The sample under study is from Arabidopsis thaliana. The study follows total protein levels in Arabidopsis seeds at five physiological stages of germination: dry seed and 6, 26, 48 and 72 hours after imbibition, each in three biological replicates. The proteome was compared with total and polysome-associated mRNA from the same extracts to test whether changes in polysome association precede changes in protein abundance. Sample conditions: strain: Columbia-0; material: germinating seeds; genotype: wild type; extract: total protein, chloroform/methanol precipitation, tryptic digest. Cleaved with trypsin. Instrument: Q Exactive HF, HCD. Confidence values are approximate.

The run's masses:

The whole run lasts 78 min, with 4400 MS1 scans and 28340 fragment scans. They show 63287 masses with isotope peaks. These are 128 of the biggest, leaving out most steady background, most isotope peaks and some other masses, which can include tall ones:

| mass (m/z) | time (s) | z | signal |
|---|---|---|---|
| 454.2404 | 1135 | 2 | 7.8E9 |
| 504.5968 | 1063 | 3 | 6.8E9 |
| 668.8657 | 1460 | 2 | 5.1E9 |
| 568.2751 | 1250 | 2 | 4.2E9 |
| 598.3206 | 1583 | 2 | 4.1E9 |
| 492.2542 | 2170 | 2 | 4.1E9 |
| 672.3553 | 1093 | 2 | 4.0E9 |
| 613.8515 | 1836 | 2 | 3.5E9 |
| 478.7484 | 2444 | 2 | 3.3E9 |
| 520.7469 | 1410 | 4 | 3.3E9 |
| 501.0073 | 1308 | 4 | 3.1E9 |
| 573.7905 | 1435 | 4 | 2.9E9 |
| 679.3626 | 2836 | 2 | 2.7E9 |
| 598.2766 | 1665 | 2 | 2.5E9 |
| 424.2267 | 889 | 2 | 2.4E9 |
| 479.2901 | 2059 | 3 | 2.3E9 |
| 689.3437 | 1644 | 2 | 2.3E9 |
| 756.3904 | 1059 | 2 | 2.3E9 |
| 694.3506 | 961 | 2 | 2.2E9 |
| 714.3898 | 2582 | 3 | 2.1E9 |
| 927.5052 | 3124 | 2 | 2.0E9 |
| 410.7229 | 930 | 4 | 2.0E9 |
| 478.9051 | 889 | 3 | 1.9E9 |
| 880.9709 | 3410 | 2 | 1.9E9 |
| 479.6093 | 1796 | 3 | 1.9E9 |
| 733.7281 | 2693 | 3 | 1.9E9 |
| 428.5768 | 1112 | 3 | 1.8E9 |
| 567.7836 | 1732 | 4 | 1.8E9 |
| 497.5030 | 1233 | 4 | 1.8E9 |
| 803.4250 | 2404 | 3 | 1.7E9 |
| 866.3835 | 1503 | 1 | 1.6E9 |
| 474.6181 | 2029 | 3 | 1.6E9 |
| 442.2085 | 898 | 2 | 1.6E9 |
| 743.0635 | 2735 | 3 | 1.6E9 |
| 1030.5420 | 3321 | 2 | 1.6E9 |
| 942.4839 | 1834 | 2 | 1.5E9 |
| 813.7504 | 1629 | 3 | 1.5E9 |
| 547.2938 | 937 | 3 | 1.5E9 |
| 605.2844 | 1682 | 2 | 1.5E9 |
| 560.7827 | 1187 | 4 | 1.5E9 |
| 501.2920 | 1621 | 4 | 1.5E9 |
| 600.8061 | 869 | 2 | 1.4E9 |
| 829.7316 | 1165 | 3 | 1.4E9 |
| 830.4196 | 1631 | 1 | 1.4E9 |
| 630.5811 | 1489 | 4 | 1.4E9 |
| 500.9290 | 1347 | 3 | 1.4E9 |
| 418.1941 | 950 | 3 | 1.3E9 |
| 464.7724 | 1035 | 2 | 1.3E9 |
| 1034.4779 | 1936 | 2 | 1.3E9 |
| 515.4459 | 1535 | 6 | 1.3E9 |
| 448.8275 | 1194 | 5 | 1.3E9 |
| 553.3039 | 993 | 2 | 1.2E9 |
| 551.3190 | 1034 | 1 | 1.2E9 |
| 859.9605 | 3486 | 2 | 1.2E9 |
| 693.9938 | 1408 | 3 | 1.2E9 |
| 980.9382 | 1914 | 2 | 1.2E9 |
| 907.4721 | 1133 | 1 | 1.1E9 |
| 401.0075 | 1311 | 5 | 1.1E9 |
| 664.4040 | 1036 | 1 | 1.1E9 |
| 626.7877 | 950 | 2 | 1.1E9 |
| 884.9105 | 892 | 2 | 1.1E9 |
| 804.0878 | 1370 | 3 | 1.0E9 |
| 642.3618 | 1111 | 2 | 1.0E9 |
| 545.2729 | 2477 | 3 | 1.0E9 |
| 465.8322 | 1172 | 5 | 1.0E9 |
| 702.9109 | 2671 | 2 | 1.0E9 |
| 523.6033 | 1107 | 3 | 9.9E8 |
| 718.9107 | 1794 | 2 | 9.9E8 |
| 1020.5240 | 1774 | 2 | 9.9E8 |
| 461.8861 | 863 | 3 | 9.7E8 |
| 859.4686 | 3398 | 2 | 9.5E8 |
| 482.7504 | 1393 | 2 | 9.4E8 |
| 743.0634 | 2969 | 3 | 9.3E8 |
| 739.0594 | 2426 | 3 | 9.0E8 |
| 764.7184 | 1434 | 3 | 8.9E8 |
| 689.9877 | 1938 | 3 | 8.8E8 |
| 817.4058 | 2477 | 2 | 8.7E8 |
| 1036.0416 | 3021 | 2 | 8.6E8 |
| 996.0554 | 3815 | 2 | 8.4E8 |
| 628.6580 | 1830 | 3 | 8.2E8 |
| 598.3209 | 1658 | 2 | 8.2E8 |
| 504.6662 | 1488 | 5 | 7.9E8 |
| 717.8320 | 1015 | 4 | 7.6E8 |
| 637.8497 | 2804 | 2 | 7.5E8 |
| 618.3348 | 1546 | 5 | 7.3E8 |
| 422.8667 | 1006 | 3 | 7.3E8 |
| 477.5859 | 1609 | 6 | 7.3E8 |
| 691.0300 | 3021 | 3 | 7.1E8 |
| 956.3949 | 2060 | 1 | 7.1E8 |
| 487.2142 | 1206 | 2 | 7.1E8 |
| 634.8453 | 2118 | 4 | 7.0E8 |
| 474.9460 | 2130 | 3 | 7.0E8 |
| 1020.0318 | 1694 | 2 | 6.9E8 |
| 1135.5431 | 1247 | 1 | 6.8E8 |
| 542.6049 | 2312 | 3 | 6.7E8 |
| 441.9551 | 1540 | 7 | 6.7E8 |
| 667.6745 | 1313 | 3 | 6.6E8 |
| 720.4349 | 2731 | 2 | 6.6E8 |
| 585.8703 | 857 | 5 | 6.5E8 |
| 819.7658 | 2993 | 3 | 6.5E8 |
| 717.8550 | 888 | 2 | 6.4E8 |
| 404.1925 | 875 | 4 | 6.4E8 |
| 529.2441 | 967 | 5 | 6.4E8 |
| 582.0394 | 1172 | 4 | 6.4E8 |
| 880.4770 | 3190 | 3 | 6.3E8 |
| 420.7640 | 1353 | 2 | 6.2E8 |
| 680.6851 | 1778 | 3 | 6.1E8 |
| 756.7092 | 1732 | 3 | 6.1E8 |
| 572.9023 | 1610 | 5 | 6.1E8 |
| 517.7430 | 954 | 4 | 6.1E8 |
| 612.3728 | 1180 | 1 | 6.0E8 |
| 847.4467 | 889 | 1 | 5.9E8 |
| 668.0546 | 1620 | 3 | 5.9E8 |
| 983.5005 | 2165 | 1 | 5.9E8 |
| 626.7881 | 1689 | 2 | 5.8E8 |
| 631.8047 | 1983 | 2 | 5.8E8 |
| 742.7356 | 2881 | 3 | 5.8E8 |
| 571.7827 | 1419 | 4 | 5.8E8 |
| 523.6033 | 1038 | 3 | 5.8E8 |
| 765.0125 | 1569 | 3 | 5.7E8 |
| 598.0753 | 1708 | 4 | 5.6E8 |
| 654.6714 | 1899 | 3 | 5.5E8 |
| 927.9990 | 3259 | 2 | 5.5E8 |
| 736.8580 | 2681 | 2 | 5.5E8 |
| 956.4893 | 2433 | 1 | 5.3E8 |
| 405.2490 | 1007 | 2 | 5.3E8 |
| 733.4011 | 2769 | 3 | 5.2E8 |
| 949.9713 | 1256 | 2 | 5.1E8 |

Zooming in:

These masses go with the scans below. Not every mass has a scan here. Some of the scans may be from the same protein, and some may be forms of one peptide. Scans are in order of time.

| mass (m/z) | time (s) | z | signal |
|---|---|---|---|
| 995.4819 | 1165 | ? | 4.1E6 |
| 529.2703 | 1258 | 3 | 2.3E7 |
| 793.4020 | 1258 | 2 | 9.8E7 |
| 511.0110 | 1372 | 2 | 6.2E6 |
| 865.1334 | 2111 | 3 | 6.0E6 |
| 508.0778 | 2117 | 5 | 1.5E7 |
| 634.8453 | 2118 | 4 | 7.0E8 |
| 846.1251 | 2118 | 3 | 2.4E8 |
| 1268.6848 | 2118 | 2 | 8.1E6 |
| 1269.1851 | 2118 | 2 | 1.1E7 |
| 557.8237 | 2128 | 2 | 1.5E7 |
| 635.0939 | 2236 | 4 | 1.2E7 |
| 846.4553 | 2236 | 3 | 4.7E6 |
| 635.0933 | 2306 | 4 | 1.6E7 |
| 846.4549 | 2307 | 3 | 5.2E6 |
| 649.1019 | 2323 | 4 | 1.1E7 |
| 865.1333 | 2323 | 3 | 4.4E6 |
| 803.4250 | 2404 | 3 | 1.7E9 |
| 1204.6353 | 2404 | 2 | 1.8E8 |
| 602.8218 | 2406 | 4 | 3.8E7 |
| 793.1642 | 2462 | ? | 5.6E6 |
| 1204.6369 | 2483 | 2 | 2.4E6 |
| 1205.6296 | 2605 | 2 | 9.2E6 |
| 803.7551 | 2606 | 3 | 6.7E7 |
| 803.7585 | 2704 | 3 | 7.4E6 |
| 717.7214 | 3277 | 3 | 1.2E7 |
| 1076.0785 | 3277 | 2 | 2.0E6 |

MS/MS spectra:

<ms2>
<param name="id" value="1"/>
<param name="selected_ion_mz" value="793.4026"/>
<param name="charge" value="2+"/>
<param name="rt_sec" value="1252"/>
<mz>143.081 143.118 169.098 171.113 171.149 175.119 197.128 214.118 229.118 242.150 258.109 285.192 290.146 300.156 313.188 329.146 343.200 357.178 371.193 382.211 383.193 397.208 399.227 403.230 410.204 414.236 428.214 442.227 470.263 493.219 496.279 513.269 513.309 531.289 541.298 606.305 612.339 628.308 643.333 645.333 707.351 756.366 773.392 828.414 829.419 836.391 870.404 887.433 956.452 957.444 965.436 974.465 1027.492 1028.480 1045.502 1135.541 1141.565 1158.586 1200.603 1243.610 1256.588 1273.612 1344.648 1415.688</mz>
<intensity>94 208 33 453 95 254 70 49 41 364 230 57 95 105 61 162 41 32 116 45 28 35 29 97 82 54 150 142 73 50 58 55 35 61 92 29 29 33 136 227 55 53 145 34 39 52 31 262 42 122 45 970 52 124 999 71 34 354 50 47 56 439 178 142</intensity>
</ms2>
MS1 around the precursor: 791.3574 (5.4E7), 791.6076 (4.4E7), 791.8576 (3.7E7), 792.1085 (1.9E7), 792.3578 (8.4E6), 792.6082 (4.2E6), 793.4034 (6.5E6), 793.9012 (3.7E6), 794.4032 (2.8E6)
Peptide call: VAAADLASNQNQLDR
Match probability: 0.99
Source protein: 12S seed storage protein CRB (CRB, P15456)
Fragment assignments: {"y1 +R": 175.119, "y2 +D": 290.146, "y3 +L": 403.230, "y4 +Q": 531.289, "y5 +N": 645.333, "y6 +Q": 773.392, "y7 +N": 887.433, "y8 +S": 974.465, "y9 +A": 1045.502, "y10 +L": 1158.586, "y11 +D": 1273.612, "y12 +A": 1344.648, "y13 +A": 1415.688, "b2 +VA": 171.113, "b3 +A": 242.150, "b4 +A": 313.188, "b5 +D": 428.214, "b6 +L": 541.298, "b7 +A": 612.339, "y5-NH3": 628.308, "y6-NH3": 756.366, "y7-NH3": 870.404, "y8-H2O": 956.452, "y8-NH3": 957.444, "y9-H2O": 1027.492, "y9-NH3": 1028.480, "y10-NH3": 1141.565, "y11-NH3": 1256.588, "b5-H2O": 410.204, "a2": 143.118, "a4": 285.192, "AA internal": 143.081, "AAA internal": 214.118, "DL internal": 229.118, "AAD internal": 258.109, "ADL internal": 300.156, "AAAD internal": 329.146, "QLD internal": 357.178, "AADL internal": 371.193}

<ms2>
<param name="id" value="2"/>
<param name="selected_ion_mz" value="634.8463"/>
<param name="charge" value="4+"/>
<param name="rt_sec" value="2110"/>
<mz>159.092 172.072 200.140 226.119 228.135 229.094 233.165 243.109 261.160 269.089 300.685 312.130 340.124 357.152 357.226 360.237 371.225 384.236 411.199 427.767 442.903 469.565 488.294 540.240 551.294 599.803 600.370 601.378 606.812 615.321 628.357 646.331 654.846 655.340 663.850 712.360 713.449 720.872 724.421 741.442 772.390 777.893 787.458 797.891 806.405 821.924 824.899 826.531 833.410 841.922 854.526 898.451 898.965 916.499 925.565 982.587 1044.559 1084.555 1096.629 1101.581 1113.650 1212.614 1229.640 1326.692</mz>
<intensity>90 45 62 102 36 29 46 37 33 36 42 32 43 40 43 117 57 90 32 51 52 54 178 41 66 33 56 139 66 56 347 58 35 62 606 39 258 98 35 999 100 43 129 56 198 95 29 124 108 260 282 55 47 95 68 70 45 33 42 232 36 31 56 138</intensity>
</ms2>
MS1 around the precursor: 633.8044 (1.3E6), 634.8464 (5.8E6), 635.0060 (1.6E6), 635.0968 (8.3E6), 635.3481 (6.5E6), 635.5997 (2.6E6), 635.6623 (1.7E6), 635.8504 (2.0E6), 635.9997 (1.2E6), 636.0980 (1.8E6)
Peptide call: NLRPFLIAGNNPQGQEWLQGRK
Match probability: 0.99
Source protein: 12S seed storage protein CRB (CRB, P15456)
Fragment assignments: {"y3 +GRK": 360.237, "y4 +Q": 488.294, "y5 +L": 601.378, "y6 +W": 787.458, "y7 +E": 916.499, "y8 +Q": 1044.559, "y9 +G": 1101.581, "y9^2": 551.294, "y10 +Q": 1229.640, "y10^2": 615.321, "y11 +P": 1326.692, "y11^2": 663.850, "y11^3": 442.903, "y12^2 +N": 720.872, "y13^2 +N": 777.893, "y14^2 +G": 806.405, "y15^2 +A": 841.922, "b2 +NL": 228.135, "b3 +R": 384.236, "b5 +PF": 628.357, "b6 +L": 741.442, "b6^2": 371.225, "b7 +I": 854.526, "b7^2": 427.767, "b8 +A": 925.565, "b9 +G": 982.587, "b10 +N": 1096.629, "y9-NH3": 1084.555, "y10-NH3": 1212.614, "y10-NH3^2": 606.812, "y11-H2O^2": 654.846, "y11-NH3^2": 655.340, "y12-NH3^2": 712.360, "y14-NH3^2": 797.891, "y15-NH3^2": 833.410, "b6-NH3": 724.421, "a2": 200.140, "a6": 713.449, "a7": 826.531, "GN internal": 172.072, "PQ internal": 226.119, "NN internal": 229.094, "FL-CO internal": 233.165, "AGN internal": 243.109, "FL internal": 261.160, "AGNN internal": 357.152, "PQGQ internal": 411.199, "PQGQE internal": 540.240, "W immonium": 159.092}

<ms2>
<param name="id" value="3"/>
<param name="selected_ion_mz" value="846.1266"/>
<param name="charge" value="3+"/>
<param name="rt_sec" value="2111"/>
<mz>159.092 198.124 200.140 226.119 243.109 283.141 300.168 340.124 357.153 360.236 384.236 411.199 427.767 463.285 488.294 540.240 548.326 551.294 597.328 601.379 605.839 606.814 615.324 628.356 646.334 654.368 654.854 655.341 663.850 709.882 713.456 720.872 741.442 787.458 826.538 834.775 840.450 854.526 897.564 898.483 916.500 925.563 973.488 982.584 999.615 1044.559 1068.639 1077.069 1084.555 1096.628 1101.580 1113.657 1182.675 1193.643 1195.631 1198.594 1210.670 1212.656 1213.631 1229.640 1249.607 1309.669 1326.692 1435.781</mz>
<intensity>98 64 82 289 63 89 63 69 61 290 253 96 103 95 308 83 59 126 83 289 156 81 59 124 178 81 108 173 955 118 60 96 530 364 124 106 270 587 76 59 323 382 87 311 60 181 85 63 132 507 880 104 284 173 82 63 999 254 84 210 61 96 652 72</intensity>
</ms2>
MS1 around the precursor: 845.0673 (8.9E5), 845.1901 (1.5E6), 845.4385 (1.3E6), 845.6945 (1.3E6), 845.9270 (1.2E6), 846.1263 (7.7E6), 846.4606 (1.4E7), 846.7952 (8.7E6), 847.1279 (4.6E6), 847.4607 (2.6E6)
The same neutral mass as scan 2, in a different charge state and at about the same time. The peaks in common include that scan's y8, y9, y9^2, y10, y10^2, y11, y11^2 and y12^2.
Peptide call: NLRPFLIAGNNPQGQEWLQGRK
Match probability: 0.99
Source protein: 12S seed storage protein CRB (CRB, P15456)
Fragment assignments: {"y3 +GRK": 360.236, "y4 +Q": 488.294, "y5 +L": 601.379, "y6 +W": 787.458, "y7 +E": 916.500, "y8 +Q": 1044.559, "y9 +G": 1101.580, "y9^2": 551.294, "y10 +Q": 1229.640, "y10^2": 615.324, "y11 +P": 1326.692, "y11^2": 663.850, "y12^2 +N": 720.872, "y19^2": 1077.069, "b3 +NLR": 384.236, "b5 +PF": 628.356, "b6 +L": 741.442, "b7 +I": 854.526, "b7^2": 427.767, "b8 +A": 925.563, "b8^2": 463.285, "b9 +G": 982.584, "b10 +N": 1096.628, "b11 +N": 1210.670, "b11^2": 605.839, "b12^2 +P": 654.368, "b13 +Q": 1435.781, "b21^2": 1195.631, "y7-H2O": 898.483, "y9-NH3": 1084.555, "y10-NH3^2": 606.814, "y11-NH3": 1309.669, "y11-NH3^2": 655.341, "b11-NH3": 1193.643, "b11-NH3^2": 597.328, "b13-NH3^2": 709.882, "a2": 200.140, "a8": 897.564, "a10": 1068.639, "a11": 1182.675, "precursor-NH3^3": 840.450, "PQ-CO internal": 198.124, "PQ internal": 226.119, "AGN internal": 243.109, "PQG internal": 283.141, "AGNN internal": 357.153, "PQGQ internal": 411.199, "PQGQE internal": 540.240, "W immonium": 159.092}

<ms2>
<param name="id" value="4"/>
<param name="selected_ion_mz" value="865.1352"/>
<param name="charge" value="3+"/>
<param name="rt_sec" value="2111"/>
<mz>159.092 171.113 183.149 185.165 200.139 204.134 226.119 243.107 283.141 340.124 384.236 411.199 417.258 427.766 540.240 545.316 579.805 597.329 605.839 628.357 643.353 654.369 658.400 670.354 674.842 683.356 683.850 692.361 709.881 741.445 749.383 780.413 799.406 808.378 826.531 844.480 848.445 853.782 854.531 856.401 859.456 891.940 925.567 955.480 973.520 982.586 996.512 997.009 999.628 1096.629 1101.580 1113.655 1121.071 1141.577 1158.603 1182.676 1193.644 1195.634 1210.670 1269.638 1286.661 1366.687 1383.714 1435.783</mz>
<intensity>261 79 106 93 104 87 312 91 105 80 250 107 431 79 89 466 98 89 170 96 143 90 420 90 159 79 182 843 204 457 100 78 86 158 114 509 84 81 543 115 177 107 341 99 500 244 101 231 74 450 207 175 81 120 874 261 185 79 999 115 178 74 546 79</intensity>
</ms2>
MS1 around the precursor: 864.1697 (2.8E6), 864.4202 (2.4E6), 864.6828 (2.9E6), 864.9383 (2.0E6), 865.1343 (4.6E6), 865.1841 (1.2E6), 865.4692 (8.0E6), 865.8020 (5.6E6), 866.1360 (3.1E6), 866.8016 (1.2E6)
Peptide call: unknown

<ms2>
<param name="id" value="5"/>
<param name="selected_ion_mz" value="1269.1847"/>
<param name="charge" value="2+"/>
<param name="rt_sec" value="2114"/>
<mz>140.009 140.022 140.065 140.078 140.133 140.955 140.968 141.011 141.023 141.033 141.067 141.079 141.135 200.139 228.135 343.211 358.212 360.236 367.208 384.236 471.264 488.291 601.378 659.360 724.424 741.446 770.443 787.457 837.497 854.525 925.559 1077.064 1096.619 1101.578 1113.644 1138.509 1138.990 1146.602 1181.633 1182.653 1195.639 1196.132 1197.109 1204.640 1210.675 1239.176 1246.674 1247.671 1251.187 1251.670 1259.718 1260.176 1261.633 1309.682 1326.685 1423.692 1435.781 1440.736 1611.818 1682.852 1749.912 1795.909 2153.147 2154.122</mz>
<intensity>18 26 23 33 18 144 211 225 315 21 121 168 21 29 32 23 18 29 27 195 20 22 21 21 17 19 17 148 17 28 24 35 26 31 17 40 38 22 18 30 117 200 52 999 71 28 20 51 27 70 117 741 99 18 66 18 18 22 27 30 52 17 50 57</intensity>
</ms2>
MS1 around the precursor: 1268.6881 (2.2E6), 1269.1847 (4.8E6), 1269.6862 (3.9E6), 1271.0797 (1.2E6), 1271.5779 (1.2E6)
Peptide call: NLRPFLIAGNNPQGQEWLQGRK at M+1
Match probability: 0.99
Source protein: 12S seed storage protein CRB (CRB, P15456)
Fragment assignments: {"y3 +GRK": 360.236, "y4 +Q": 488.291, "y5 +L": 601.378, "y6 +W": 787.457, "y9 +GQE": 1101.578, "y11 +PQ": 1326.685, "y12 +N": 1440.736, "y14 +GN": 1611.818, "y15 +A": 1682.852, "y16 +I": 1795.909, "y19 +PFL": 2153.147, "y19^2": 1077.064, "b2 +NL": 228.135, "b3 +R": 384.236, "b6 +PFL": 741.446, "b7 +I": 854.525, "b8 +A": 925.559, "b10 +GN": 1096.619, "b11 +N": 1210.675, "b13 +PQ": 1435.781, "b16 +GQE": 1749.912, "b21^2": 1195.639, "y3-NH3": 343.211, "y4-NH3": 471.264, "y6-NH3": 770.443, "y11-NH3": 1309.682, "y12-NH3": 1423.692, "y20-NH3^2": 1146.602, "b3-NH3": 367.208, "b6-NH3": 724.424, "b7-NH3": 837.497, "a2": 200.139, "precursor-NH3^2": 1260.176, "PFL internal": 358.212, "b21^2 iso1": 1196.132}

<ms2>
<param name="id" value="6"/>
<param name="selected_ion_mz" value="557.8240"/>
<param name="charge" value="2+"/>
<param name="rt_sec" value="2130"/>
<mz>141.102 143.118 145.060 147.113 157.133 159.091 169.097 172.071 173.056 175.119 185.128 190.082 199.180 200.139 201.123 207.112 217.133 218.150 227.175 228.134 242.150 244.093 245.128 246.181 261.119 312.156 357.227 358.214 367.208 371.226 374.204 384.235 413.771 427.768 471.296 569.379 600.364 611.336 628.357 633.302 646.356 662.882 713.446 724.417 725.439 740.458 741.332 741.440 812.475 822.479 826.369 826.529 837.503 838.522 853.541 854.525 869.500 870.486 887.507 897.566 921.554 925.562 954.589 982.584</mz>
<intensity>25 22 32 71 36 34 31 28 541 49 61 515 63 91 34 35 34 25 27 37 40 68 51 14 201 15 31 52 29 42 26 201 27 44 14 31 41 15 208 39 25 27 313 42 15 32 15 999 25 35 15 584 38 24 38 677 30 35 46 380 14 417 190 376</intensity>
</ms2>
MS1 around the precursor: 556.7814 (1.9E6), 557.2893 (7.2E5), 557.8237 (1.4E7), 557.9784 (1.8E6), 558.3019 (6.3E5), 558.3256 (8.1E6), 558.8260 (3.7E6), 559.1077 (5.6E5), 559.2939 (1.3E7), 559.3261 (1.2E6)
Relative to scan 2, this peptide measures about 1421.72 Da lighter. Shared peaks include that scan's b3, b5, b6, b6^2, b7, b7^2, b8 and b9.
Peptide call: NLRPFLIAGN
Match probability: 0.99
Source protein: 12S seed storage protein CRB (CRB, P15456)
Fragment assignments: {"y2 +GN": 190.082, "y3 +A": 261.119, "y4 +I": 374.204, "y8": 887.507, "b2 +NL": 228.134, "b3 +R": 384.235, "b5 +PF": 628.357, "b6 +L": 741.440, "b6^2": 371.226, "b7 +I": 854.525, "b7^2": 427.768, "b8 +A": 925.562, "b9 +G": 982.584, "y2-H2O": 172.071, "y2-NH3": 173.056, "y3-NH3": 244.093, "y8-NH3": 870.486, "b3-NH3": 367.208, "b6-NH3": 724.417, "b7-NH3": 837.503, "a2": 200.139, "a5": 600.364, "a6": 713.446, "a7": 826.529, "a8": 897.566, "a9": 954.589, "IA-CO internal": 157.133, "IA internal": 185.128, "LI-CO internal": 199.180, "PF-CO internal": 217.133, "LI internal": 227.175, "IAG internal": 242.150, "PF internal": 245.128, "PFL internal": 358.214, "PFLI internal": 471.296}

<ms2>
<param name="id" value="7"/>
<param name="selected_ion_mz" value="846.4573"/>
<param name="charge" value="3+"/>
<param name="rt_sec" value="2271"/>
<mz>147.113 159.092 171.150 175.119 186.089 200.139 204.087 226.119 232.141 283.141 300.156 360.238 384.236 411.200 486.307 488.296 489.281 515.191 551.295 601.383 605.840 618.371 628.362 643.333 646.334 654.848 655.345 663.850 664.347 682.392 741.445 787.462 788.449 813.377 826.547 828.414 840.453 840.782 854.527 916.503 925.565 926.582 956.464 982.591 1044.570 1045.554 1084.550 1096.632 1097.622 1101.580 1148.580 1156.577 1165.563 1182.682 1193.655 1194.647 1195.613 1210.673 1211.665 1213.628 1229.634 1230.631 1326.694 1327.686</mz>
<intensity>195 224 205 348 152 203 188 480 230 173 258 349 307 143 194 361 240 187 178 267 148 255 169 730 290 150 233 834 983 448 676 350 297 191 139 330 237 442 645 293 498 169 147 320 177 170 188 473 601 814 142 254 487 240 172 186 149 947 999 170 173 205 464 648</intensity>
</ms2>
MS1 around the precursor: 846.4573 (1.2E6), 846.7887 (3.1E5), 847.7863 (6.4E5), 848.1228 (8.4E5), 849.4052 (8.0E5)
Peptide call: NLRPFLIAGNNPQGQEWLQGRK at M+1
Match probability: 0.85
Other possibilities: something unlisted [0.15]
Source protein: 12S seed storage protein CRB (CRB, P15456)
Fragment assignments: {"y1 +K": 147.113, "y3 +GR": 360.238, "y4 +Q": 488.296, "y5 +L": 601.383, "y6 +W": 787.462, "y7 +E": 916.503, "y8 +Q": 1044.570, "y9 +G": 1101.580, "y9^2": 551.295, "y10 +Q": 1229.634, "y11 +P": 1326.694, "y11^2": 663.850, "y21^2": 1211.665, "b3 +NLR": 384.236, "b5 +PF": 628.362, "b6 +L": 741.445, "b7 +I": 854.527, "b8 +A": 925.565, "b9 +G": 982.591, "b10 +N": 1096.632, "b11 +N": 1210.673, "b11^2": 605.840, "y9-NH3": 1084.550, "y11-H2O^2": 654.848, "y11-NH3^2": 655.345, "b4-H2O^2": 232.141, "b11-NH3": 1193.655, "a2": 200.139, "a11": 1182.682, "precursor-NH3^3": 840.453, "QG internal": 186.089, "PQ internal": 226.119, "PQG internal": 283.141, "PQGQ internal": 411.200, "W immonium": 159.092, "y11^2 iso1": 664.347, "precursor-NH3^3 iso1": 840.782, "y10 iso1": 1230.631}

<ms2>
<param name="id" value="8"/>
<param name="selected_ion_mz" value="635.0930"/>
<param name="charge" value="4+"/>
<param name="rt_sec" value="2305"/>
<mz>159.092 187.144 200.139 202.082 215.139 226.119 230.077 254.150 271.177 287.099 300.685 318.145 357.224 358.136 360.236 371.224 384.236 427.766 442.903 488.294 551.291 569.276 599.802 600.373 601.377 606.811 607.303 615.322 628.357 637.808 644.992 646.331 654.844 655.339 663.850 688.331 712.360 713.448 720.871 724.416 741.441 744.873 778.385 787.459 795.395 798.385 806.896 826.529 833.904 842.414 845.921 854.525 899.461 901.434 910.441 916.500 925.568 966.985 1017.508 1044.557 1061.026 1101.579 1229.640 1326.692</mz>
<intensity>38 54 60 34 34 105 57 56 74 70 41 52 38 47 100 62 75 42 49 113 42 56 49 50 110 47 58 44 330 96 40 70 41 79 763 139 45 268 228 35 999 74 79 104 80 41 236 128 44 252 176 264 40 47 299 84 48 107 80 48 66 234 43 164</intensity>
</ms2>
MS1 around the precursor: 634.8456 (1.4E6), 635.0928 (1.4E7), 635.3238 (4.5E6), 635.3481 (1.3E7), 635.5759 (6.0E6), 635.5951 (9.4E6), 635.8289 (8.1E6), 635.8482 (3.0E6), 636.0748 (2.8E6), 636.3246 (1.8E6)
Compared with scan 3, the neutral mass is about 0.98 Da heavier. Recurring here: scan 3's y8, y9, y9^2, y10, y10^2, y11, y11^2 and y12^2.
Peptide call: NLRPFLIAGN(deam)NPQGQEWLQGRK
Match probability: 0.90
Other possibilities: NLRPFLIAGNN(deam)PQGQEWLQGRK [0.10]
Too few site-determining ions to place the modification firmly.
Source protein: 12S seed storage protein CRB (CRB, P15456)
Fragment assignments for the first candidate: {"y3 +GRK": 360.236, "y4 +Q": 488.294, "y5 +L": 601.377, "y6 +W": 787.459, "y7 +E": 916.500, "y8 +Q": 1044.557, "y9 +G": 1101.579, "y9^2": 551.291, "y10 +Q": 1229.640, "y10^2": 615.322, "y11 +P": 1326.692, "y11^2": 663.850, "y11^3": 442.903, "y12^2 +N": 720.871, "y13^2 +N(deam)": 778.385, "y14^2 +G": 806.896, "y15^2 +A": 842.414, "b3 +NLR": 384.236, "b5 +PF": 628.357, "b6 +L": 741.441, "b6^2": 371.224, "b7 +I": 854.525, "b7^2": 427.766, "b8 +A": 925.568, "y10-NH3^2": 606.811, "y11-NH3^2": 655.339, "y12-NH3^2": 712.360, "y14-NH3^2": 798.385, "y15-NH3^2": 833.904, "b6-NH3": 724.416, "a2": 200.139, "a6": 713.448, "a7": 826.529, "N(deam)N-CO internal": 202.082, "PQ internal": 226.119, "N(deam)N internal": 230.077, "GN(deam)N internal": 287.099, "AGN(deam)N internal": 358.136, "W immonium": 159.092}

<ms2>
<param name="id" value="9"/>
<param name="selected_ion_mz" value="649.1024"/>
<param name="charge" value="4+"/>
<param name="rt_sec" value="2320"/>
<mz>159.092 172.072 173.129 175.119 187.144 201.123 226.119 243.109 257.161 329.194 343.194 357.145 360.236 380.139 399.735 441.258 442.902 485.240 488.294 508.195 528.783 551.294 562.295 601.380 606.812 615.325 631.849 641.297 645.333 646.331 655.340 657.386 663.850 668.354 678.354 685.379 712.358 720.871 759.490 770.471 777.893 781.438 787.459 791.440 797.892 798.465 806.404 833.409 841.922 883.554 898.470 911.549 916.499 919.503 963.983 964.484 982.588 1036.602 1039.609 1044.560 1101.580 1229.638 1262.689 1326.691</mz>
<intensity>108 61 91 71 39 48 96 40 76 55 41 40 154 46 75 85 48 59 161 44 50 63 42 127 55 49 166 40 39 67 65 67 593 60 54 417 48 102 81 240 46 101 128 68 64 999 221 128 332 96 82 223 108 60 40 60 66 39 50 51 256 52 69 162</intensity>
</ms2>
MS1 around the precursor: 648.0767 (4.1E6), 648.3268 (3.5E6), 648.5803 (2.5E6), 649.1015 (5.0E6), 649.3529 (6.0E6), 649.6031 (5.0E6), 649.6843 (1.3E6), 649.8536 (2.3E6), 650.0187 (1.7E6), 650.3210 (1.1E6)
Relative to scan 3, this peptide measures about 57.02 Da heavier. Recurring here: scan 3's y8, y9, y9^2, y10, y10^2, y11, y11^2 and y12^2. Shifted by that mass: scan 3's b3 to 441.258, b5 to 685.379, b6 to 798.465, b7 to 911.549, b8 to 982.588.
Peptide call: (cam)-NLRPFLIAGNNPQGQEWLQGRK
Match probability: 0.90
Source protein: 12S seed storage protein CRB (CRB, P15456)
Fragment assignments: {"y3 +GRK": 360.236, "y4 +Q": 488.294, "y5 +L": 601.380, "y6 +W": 787.459, "y7 +E": 916.499, "y8 +Q": 1044.560, "y9 +G": 1101.580, "y9^2": 551.294, "y10 +Q": 1229.638, "y10^2": 615.325, "y11 +P": 1326.691, "y11^2": 663.850, "y11^3": 442.902, "y12^2 +N": 720.871, "y13^2 +N": 777.893, "y14^2 +G": 806.404, "y15^2 +A": 841.922, "y16^2 +I": 898.470, "b1 +(cam)-N": 172.072, "b3 +LR": 441.258, "b5 +PF": 685.379, "b5^2": 343.194, "b6 +L": 798.465, "b6^2": 399.735, "b7 +I": 911.549, "b8 +A": 982.588, "b9 +G": 1039.609, "y10-NH3^2": 606.812, "y11-NH3^2": 655.340, "y12-NH3^2": 712.358, "y14-NH3^2": 797.892, "y15-NH3^2": 833.409, "b5-NH3": 668.354, "b6-NH3": 781.438, "a2": 257.161, "a5": 657.386, "a6": 770.471, "a7": 883.554, "PQ internal": 226.119, "AGN internal": 243.109, "W immonium": 159.092}

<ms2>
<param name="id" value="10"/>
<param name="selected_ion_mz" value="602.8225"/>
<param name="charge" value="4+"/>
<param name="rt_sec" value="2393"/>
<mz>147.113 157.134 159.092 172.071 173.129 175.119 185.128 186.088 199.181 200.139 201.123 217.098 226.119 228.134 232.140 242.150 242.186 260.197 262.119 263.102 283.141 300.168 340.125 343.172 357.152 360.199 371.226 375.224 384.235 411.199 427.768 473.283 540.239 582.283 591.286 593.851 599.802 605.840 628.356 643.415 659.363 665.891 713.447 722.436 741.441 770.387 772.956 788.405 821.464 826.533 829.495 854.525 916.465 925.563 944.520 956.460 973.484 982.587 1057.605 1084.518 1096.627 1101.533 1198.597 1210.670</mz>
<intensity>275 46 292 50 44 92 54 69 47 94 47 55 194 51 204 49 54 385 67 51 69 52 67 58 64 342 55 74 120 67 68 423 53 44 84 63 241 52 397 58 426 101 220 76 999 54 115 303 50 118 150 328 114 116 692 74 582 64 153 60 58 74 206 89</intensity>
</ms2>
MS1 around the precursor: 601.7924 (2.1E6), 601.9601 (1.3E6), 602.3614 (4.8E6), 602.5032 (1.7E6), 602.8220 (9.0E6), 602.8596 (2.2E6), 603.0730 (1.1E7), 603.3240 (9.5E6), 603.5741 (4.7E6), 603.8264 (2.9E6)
Compared with scan 2, this peptide measures about 128.10 Da lighter. Recurring here: scan 2's b5, b6, b6^2, b7, b7^2, b8, b9 and b10. Shifted by that mass: scan 2's y3 to 232.140 (y2 here), y4 to 360.199 (y3 here), y5 to 473.283 (y4 here), y6 to 659.363 (y5 here), y7 to 788.405 (y6 here).
Peptide call: NLRPFLIAGNNPQGQEWLQGR
Match probability: 0.99
Source protein: 12S seed storage protein CRB (CRB, P15456)
Fragment assignments: {"y1 +R": 175.119, "y2 +G": 232.140, "y3 +Q": 360.199, "y4 +L": 473.283, "y5 +W": 659.363, "y6 +E": 788.405, "y7 +Q": 916.465, "y8 +G": 973.484, "y10 +PQ": 1198.597, "y10^2": 599.802, "b2 +NL": 228.134, "b3 +R": 384.235, "b5 +PF": 628.356, "b6 +L": 741.441, "b6^2": 371.226, "b7 +I": 854.525, "b7^2": 427.768, "b8 +A": 925.563, "b9 +G": 982.587, "b10 +N": 1096.627, "b11 +N": 1210.670, "b11^2": 605.840, "y3-NH3": 343.172, "y6-H2O": 770.387, "y8-NH3": 956.460, "y9-NH3": 1084.518, "y10-NH3^2": 591.286, "a2": 200.139, "a6": 713.447, "a7": 826.533, "IA-CO internal": 157.134, "GN internal": 172.071, "IA internal": 185.128, "QG internal": 186.088, "PQ internal": 226.119, "LQ internal": 242.150, "PQG internal": 283.141, "AGNN internal": 357.152, "PQGQ internal": 411.199, "PQGQE internal": 540.239, "W immonium": 159.092}

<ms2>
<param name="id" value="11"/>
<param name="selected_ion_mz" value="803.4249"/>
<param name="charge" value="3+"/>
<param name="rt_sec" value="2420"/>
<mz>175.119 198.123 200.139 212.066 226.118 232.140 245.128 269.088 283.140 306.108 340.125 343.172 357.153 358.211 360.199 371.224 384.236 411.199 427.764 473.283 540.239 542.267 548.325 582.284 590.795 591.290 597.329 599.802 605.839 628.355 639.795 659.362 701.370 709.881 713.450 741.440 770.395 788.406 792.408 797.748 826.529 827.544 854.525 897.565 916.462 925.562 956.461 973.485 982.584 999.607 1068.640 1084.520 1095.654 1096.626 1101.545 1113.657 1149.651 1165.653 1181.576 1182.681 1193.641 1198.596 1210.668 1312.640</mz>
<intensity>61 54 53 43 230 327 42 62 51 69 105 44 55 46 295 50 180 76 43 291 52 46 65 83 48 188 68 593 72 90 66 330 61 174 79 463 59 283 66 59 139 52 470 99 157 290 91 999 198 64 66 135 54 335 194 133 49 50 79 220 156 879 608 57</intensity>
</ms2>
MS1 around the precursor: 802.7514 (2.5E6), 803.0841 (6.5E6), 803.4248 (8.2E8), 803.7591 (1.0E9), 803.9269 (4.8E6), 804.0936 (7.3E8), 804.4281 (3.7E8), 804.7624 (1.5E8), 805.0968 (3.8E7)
Same neutral mass as scan 10, in a different charge state and at about the same time. Recurring here: scan 10's y3, y4, y5, y6, y7, y8, y10 and y10^2.
Peptide call: NLRPFLIAGNNPQGQEWLQGR
Match probability: 0.99
Source protein: 12S seed storage protein CRB (CRB, P15456)
Fragment assignments: {"y1 +R": 175.119, "y2 +G": 232.140, "y3 +Q": 360.199, "y4 +L": 473.283, "y5 +W": 659.362, "y6 +E": 788.406, "y7 +Q": 916.462, "y8 +G": 973.485, "y9 +Q": 1101.545, "y10 +P": 1198.596, "y10^2": 599.802, "y11 +N": 1312.640, "b3 +NLR": 384.236, "b5 +PF": 628.355, "b6 +L": 741.440, "b6^2": 371.224, "b7 +I": 854.525, "b7^2": 427.764, "b8 +A": 925.562, "b9 +G": 982.584, "b10 +N": 1096.626, "b11 +N": 1210.668, "b11^2": 605.839, "y3-NH3": 343.172, "y6-H2O": 770.395, "y8-NH3": 956.461, "y9-NH3": 1084.520, "y9-H2O^2": 542.267, "y10-NH3": 1181.576, "y10-H2O^2": 590.795, "y10-NH3^2": 591.290, "b11-NH3": 1193.641, "b11-NH3^2": 597.329, "b13-NH3^2": 709.881, "a2": 200.139, "a6": 713.450, "a7": 826.529, "a8": 897.565, "a11": 1182.681, "precursor-NH3^3": 797.748, "PQ-CO internal": 198.123, "PQ internal": 226.118, "PF internal": 245.128, "PQG internal": 283.140, "AGNN internal": 357.153, "PFL internal": 358.211, "PQGQ internal": 411.199, "PQGQE internal": 540.239}

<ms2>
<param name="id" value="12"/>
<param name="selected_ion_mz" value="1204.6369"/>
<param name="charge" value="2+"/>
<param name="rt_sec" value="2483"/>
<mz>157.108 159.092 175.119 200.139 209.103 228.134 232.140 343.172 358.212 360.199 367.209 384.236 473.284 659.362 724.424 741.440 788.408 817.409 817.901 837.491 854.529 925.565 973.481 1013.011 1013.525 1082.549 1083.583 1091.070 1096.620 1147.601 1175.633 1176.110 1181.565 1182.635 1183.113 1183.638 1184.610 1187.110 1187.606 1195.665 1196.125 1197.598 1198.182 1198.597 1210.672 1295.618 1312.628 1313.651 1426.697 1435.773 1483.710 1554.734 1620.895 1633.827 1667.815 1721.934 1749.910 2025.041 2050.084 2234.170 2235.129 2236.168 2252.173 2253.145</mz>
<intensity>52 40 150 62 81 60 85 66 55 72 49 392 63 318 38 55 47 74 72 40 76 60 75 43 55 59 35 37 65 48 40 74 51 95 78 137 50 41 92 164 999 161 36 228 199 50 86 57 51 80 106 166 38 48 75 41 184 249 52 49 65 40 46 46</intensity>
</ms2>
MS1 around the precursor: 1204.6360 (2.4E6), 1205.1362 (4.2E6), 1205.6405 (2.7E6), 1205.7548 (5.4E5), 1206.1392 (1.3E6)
The same neutral mass as scan 10, in a different charge state, but 2 min later. Recurring here: that scan's y1, y2, y3, y4, y5, y6, y8 and y10.
Peptide call: NLRPFLIAGNNPQGQEWLQGR
Match probability: 0.99
Source protein: 12S seed storage protein CRB (CRB, P15456)
Fragment assignments: {"y1 +R": 175.119, "y2 +G": 232.140, "y3 +Q": 360.199, "y4 +L": 473.284, "y5 +W": 659.362, "y6 +E": 788.408, "y8 +GQ": 973.481, "y10 +PQ": 1198.597, "y11 +N": 1312.628, "y12 +N": 1426.697, "y13 +G": 1483.710, "y14 +A": 1554.734, "y15 +I": 1667.815, "y18 +PFL": 2025.041, "y18^2": 1013.011, "y19^2 +R": 1091.070, "y20^2 +L": 1147.601, "b2 +NL": 228.134, "b3 +R": 384.236, "b6 +PFL": 741.440, "b7 +I": 854.529, "b8 +A": 925.565, "b10 +GN": 1096.620, "b11 +N": 1210.672, "b13 +PQ": 1435.773, "b16 +GQE": 1749.910, "b20": 2234.170, "y1-H2O": 157.108, "y3-NH3": 343.172, "y10-NH3": 1181.565, "y11-NH3": 1295.618, "y19-NH3^2": 1082.549, "b3-NH3": 367.209, "b6-NH3": 724.424, "b7-NH3": 837.491, "a2": 200.139, "precursor-NH3^2": 1196.125, "PFL internal": 358.212, "W immonium": 159.092}

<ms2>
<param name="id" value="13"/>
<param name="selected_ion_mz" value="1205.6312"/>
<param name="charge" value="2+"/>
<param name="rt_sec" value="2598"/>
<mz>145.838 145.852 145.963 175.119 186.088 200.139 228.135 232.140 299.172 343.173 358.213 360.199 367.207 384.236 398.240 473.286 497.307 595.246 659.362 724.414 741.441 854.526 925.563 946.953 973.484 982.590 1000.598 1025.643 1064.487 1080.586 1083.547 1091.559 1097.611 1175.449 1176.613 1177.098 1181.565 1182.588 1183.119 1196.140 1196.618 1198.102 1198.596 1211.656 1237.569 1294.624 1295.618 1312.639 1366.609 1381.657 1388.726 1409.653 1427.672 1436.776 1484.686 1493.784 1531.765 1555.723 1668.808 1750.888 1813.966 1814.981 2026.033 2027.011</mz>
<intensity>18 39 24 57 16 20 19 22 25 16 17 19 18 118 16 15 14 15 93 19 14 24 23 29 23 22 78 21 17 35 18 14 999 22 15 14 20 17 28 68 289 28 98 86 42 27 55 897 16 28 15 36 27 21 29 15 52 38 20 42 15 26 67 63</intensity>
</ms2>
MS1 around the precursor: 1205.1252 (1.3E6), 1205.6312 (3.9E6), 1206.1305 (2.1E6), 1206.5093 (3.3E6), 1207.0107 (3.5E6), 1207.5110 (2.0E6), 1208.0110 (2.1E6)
Peptide call: NLRPFLIAGN(deam)NPQGQEWLQGR at M+1
Match probability: 0.90
Source protein: 12S seed storage protein CRB (CRB, P15456)
Fragment assignments: {"y1 +R": 175.119, "y2 +G": 232.140, "y3 +Q": 360.199, "y4 +L": 473.286, "y5 +W": 659.362, "y8 +GQE": 973.484, "y10 +PQ": 1198.596, "y11 +N": 1312.639, "y12 +N(deam)": 1427.672, "y13 +G": 1484.686, "y14 +A": 1555.723, "y15 +I": 1668.808, "y18 +PFL": 2026.033, "y19^2 +R": 1091.559, "b2 +NL": 228.135, "b3 +R": 384.236, "b6 +PFL": 741.441, "b7 +I": 854.526, "b8 +A": 925.563, "b9 +G": 982.590, "b10 +N(deam)": 1097.611, "b11 +N": 1211.656, "b13 +PQ": 1436.776, "b14 +G": 1493.784, "b16 +QE": 1750.888, "y3-NH3": 343.173, "y10-NH3": 1181.565, "y11-H2O": 1294.624, "y11-NH3": 1295.618, "y12-H2O": 1409.653, "b3-NH3": 367.207, "b6-NH3": 724.414, "b10-NH3": 1080.586, "a2": 200.139, "precursor-NH3^2": 1196.618, "QG internal": 186.088, "LQG internal": 299.172, "PFL internal": 358.213}

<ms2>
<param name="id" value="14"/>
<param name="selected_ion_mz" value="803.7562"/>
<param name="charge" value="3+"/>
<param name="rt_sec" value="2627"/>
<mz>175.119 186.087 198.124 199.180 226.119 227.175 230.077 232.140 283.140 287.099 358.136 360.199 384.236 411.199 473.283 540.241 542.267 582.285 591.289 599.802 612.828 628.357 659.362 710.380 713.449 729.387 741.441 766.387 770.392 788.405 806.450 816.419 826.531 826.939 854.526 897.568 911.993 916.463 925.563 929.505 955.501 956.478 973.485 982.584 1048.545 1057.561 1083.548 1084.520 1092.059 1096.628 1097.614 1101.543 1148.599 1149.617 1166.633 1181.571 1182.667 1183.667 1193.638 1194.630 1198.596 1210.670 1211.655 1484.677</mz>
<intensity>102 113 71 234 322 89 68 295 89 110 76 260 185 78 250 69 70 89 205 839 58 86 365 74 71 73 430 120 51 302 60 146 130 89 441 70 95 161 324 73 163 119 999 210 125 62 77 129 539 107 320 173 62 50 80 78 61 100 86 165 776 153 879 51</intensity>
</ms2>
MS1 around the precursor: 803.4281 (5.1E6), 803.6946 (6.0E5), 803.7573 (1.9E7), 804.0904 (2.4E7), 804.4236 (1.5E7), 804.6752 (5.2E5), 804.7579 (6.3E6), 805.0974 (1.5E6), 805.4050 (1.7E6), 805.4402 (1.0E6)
Against scan 10, the neutral mass is about 0.99 Da heavier. The peaks in common include scan 10's y3, y4, y5, y6, y7, y8, y10 and y10^2. Shifted by that mass: scan 10's b10 to 1097.614, b11 to 1211.655.
Peptide call: NLRPFLIAGN(deam)NPQGQEWLQGR
Match probability: 0.50
Other possibilities: NLRPFLIAGNN(deam)PQGQEWLQGR [0.40]; NLRPFLIAGNNPQGQEWLQGR at M+1 [0.05]
Source protein: 12S seed storage protein CRB (CRB, P15456)
Fragment assignments for the first candidate: {"y1 +R": 175.119, "y2 +G": 232.140, "y3 +Q": 360.199, "y4 +L": 473.283, "y5 +W": 659.362, "y6 +E": 788.405, "y7 +Q": 916.463, "y8 +G": 973.485, "y9 +Q": 1101.543, "y10 +P": 1198.596, "y10^2": 599.802, "y13 +GN(deam)N": 1484.677, "b3 +NLR": 384.236, "b5 +PF": 628.357, "b6 +L": 741.441, "b7 +I": 854.526, "b8 +A": 925.563, "b9 +G": 982.584, "b10 +N(deam)": 1097.614, "b11 +N": 1211.655, "y6-H2O": 770.392, "y9-NH3": 1084.520, "y9-H2O^2": 542.267, "y10-NH3": 1181.571, "y10-NH3^2": 591.289, "y17-NH3^2": 956.478, "b11-H2O": 1193.638, "b11-NH3": 1194.630, "a6": 713.449, "a7": 826.531, "a8": 897.568, "QG internal": 186.087, "PQ-CO internal": 198.124, "LI-CO internal": 199.180, "PQ internal": 226.119, "LI internal": 227.175, "N(deam)N internal": 230.077, "PQG internal": 283.140, "GN(deam)N internal": 287.099, "AGN(deam)N internal": 358.136, "PQGQ internal": 411.199, "PQGQE internal": 540.241}

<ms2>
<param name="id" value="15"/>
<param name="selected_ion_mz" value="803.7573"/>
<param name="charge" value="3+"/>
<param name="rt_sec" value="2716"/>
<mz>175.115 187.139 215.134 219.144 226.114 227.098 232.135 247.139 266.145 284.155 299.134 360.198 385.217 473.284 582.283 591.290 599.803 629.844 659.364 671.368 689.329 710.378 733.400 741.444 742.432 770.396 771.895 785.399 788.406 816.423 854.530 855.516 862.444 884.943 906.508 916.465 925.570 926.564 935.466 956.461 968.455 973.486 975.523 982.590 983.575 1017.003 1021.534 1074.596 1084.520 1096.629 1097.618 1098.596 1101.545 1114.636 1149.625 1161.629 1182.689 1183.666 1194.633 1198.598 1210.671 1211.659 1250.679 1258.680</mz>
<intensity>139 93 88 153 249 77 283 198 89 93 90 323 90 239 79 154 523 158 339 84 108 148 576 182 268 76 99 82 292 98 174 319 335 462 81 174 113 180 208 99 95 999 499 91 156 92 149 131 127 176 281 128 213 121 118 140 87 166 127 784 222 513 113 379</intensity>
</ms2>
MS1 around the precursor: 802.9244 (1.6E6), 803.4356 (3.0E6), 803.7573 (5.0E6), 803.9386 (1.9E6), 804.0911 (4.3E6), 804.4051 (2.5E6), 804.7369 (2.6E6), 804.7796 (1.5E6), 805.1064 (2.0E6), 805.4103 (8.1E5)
Peptide call: NLRPFLIAGNN(deam)PQGQEWLQGR
Match probability: 0.40
Other possibilities: NLRPFLIAGN(deam)NPQGQEWLQGR [0.30]; N(deam)LRPFLIAGNNPQGQEWLQGR [0.15]; NLRPFLIAGNNPQGQEWLQGR at M+1 [0.15]
Source protein: 12S seed storage protein CRB (CRB, P15456)
Fragment assignments for the first candidate: {"y3 +QGR": 360.198, "y4 +L": 473.284, "y5 +W": 659.364, "y6 +E": 788.406, "y7 +Q": 916.465, "y8 +G": 973.486, "y9 +Q": 1101.545, "y10 +P": 1198.598, "y10^2": 599.803, "b6": 741.444, "b7 +I": 854.530, "b8 +A": 925.570, "b9 +G": 982.590, "b10 +N": 1096.629, "b11 +N(deam)": 1211.659, "y6-H2O": 770.396, "y8-NH3": 956.461, "y9-NH3": 1084.520, "y10-NH3^2": 591.290, "b11-NH3": 1194.633, "b13-NH3^2": 710.378, "a11": 1183.666}

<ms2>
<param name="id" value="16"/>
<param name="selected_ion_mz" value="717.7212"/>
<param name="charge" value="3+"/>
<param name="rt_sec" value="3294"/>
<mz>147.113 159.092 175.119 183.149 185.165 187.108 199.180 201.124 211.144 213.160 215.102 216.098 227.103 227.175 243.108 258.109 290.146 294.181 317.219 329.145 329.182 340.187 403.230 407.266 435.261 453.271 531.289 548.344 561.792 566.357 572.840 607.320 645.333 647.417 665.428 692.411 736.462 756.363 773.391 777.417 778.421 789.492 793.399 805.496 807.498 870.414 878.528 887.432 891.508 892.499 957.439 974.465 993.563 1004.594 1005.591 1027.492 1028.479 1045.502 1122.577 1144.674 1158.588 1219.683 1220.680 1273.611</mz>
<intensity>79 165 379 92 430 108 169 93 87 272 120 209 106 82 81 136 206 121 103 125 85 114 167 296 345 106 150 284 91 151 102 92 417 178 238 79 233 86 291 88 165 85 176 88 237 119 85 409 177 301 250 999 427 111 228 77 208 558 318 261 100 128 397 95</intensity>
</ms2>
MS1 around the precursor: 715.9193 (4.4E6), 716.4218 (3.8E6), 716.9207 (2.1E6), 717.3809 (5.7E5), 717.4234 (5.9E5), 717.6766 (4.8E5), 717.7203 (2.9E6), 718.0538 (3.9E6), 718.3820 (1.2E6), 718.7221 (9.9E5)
Relative to scan 1, this peptide measures about 565.35 Da heavier. Recurring here: that scan's y4, y5, y6, y7, y8, y9, y10 and y11. Moved by the same mass: scan 1's b2 to 736.462 (b7 here), b3 to 807.498 (b8 here), b4 to 878.528 (b9 here), b5 to 993.563 (b10 here).
Peptide call: EPLILVAAADLASNQNQLDR
Match probability: 0.99
Source protein: 12S seed storage protein CRB (CRB, P15456)
Fragment assignments: {"y1 +R": 175.119, "y2 +D": 290.146, "y3 +L": 403.230, "y4 +Q": 531.289, "y5 +N": 645.333, "y6 +Q": 773.391, "y7 +N": 887.432, "y8 +S": 974.465, "y9 +A": 1045.502, "y10 +L": 1158.588, "y11 +D": 1273.611, "y15^2": 793.399, "b2 +EP": 227.103, "b3 +L": 340.187, "b4 +I": 453.271, "b5 +L": 566.357, "b6 +V": 665.428, "b7 +A": 736.462, "b8 +A": 807.498, "b9 +A": 878.528, "b10 +D": 993.563, "y6-NH3": 756.363, "y7-NH3": 870.414, "y8-NH3": 957.439, "y9-H2O": 1027.492, "y9-NH3": 1028.479, "b4-H2O": 435.261, "b5-H2O": 548.344, "b6-H2O": 647.417, "b8-H2O": 789.492, "PL-CO internal": 183.149, "LV-CO internal": 185.165, "LI-CO internal": 199.180, "PL internal": 211.144, "LV internal": 213.160, "LI internal": 227.175, "NQ internal": 243.108, "AAD internal": 258.109, "AAAD internal": 329.145}

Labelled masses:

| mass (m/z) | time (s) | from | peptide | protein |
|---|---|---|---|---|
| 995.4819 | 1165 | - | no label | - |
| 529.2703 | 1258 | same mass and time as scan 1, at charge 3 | VAAADLASNQNQLDR | CRB |
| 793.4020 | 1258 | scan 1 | VAAADLASNQNQLDR | CRB |
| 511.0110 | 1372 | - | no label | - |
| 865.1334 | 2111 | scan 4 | no label | - |
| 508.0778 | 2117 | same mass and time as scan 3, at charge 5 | NLRPFLIAGNNPQGQEWLQGRK | CRB |
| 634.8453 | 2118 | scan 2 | NLRPFLIAGNNPQGQEWLQGRK | CRB |
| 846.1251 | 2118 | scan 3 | NLRPFLIAGNNPQGQEWLQGRK | CRB |
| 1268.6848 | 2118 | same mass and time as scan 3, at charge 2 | NLRPFLIAGNNPQGQEWLQGRK | CRB |
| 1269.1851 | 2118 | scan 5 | NLRPFLIAGNNPQGQEWLQGRK at M+1 | CRB |
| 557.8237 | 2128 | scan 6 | NLRPFLIAGN | CRB |
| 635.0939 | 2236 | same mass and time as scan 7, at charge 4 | NLRPFLIAGNNPQGQEWLQGRK at M+1 | CRB |
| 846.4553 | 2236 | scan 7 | NLRPFLIAGNNPQGQEWLQGRK at M+1 | CRB |
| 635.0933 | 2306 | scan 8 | NLRPFLIAGN(deam)NPQGQEWLQGRK (site uncertain) | CRB |
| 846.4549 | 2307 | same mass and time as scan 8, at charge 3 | NLRPFLIAGN(deam)NPQGQEWLQGRK (site uncertain) | CRB |
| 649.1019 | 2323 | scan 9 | (cam)-NLRPFLIAGNNPQGQEWLQGRK | CRB |
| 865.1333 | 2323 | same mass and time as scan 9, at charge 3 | (cam)-NLRPFLIAGNNPQGQEWLQGRK | CRB |
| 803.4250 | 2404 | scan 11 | NLRPFLIAGNNPQGQEWLQGR | CRB |
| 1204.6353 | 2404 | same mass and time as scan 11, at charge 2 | NLRPFLIAGNNPQGQEWLQGR | CRB |
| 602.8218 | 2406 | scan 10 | NLRPFLIAGNNPQGQEWLQGR | CRB |
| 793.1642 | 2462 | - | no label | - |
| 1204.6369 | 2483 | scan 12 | NLRPFLIAGNNPQGQEWLQGR | CRB |
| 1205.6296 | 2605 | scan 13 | NLRPFLIAGN(deam)NPQGQEWLQGR at M+1 | CRB |
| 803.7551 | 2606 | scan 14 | NLRPFLIAGN(deam)NPQGQEWLQGR (modification uncertain) | CRB |
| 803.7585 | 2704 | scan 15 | NLRPFLIAGNN(deam)PQGQEWLQGR (modification uncertain) | CRB |
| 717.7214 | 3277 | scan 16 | EPLILVAAADLASNQNQLDR | CRB |
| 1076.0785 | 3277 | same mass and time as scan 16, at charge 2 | EPLILVAAADLASNQNQLDR | CRB |

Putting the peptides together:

- Scans 1, 2, 3, 5, 6, 7, 8, 9, 10, 11, 12, 13, 14, 15 and 16: 5 peptides of 12S seed storage protein CRB (CRB, P15456). These scans cover residues 160-201 of its 455 residues.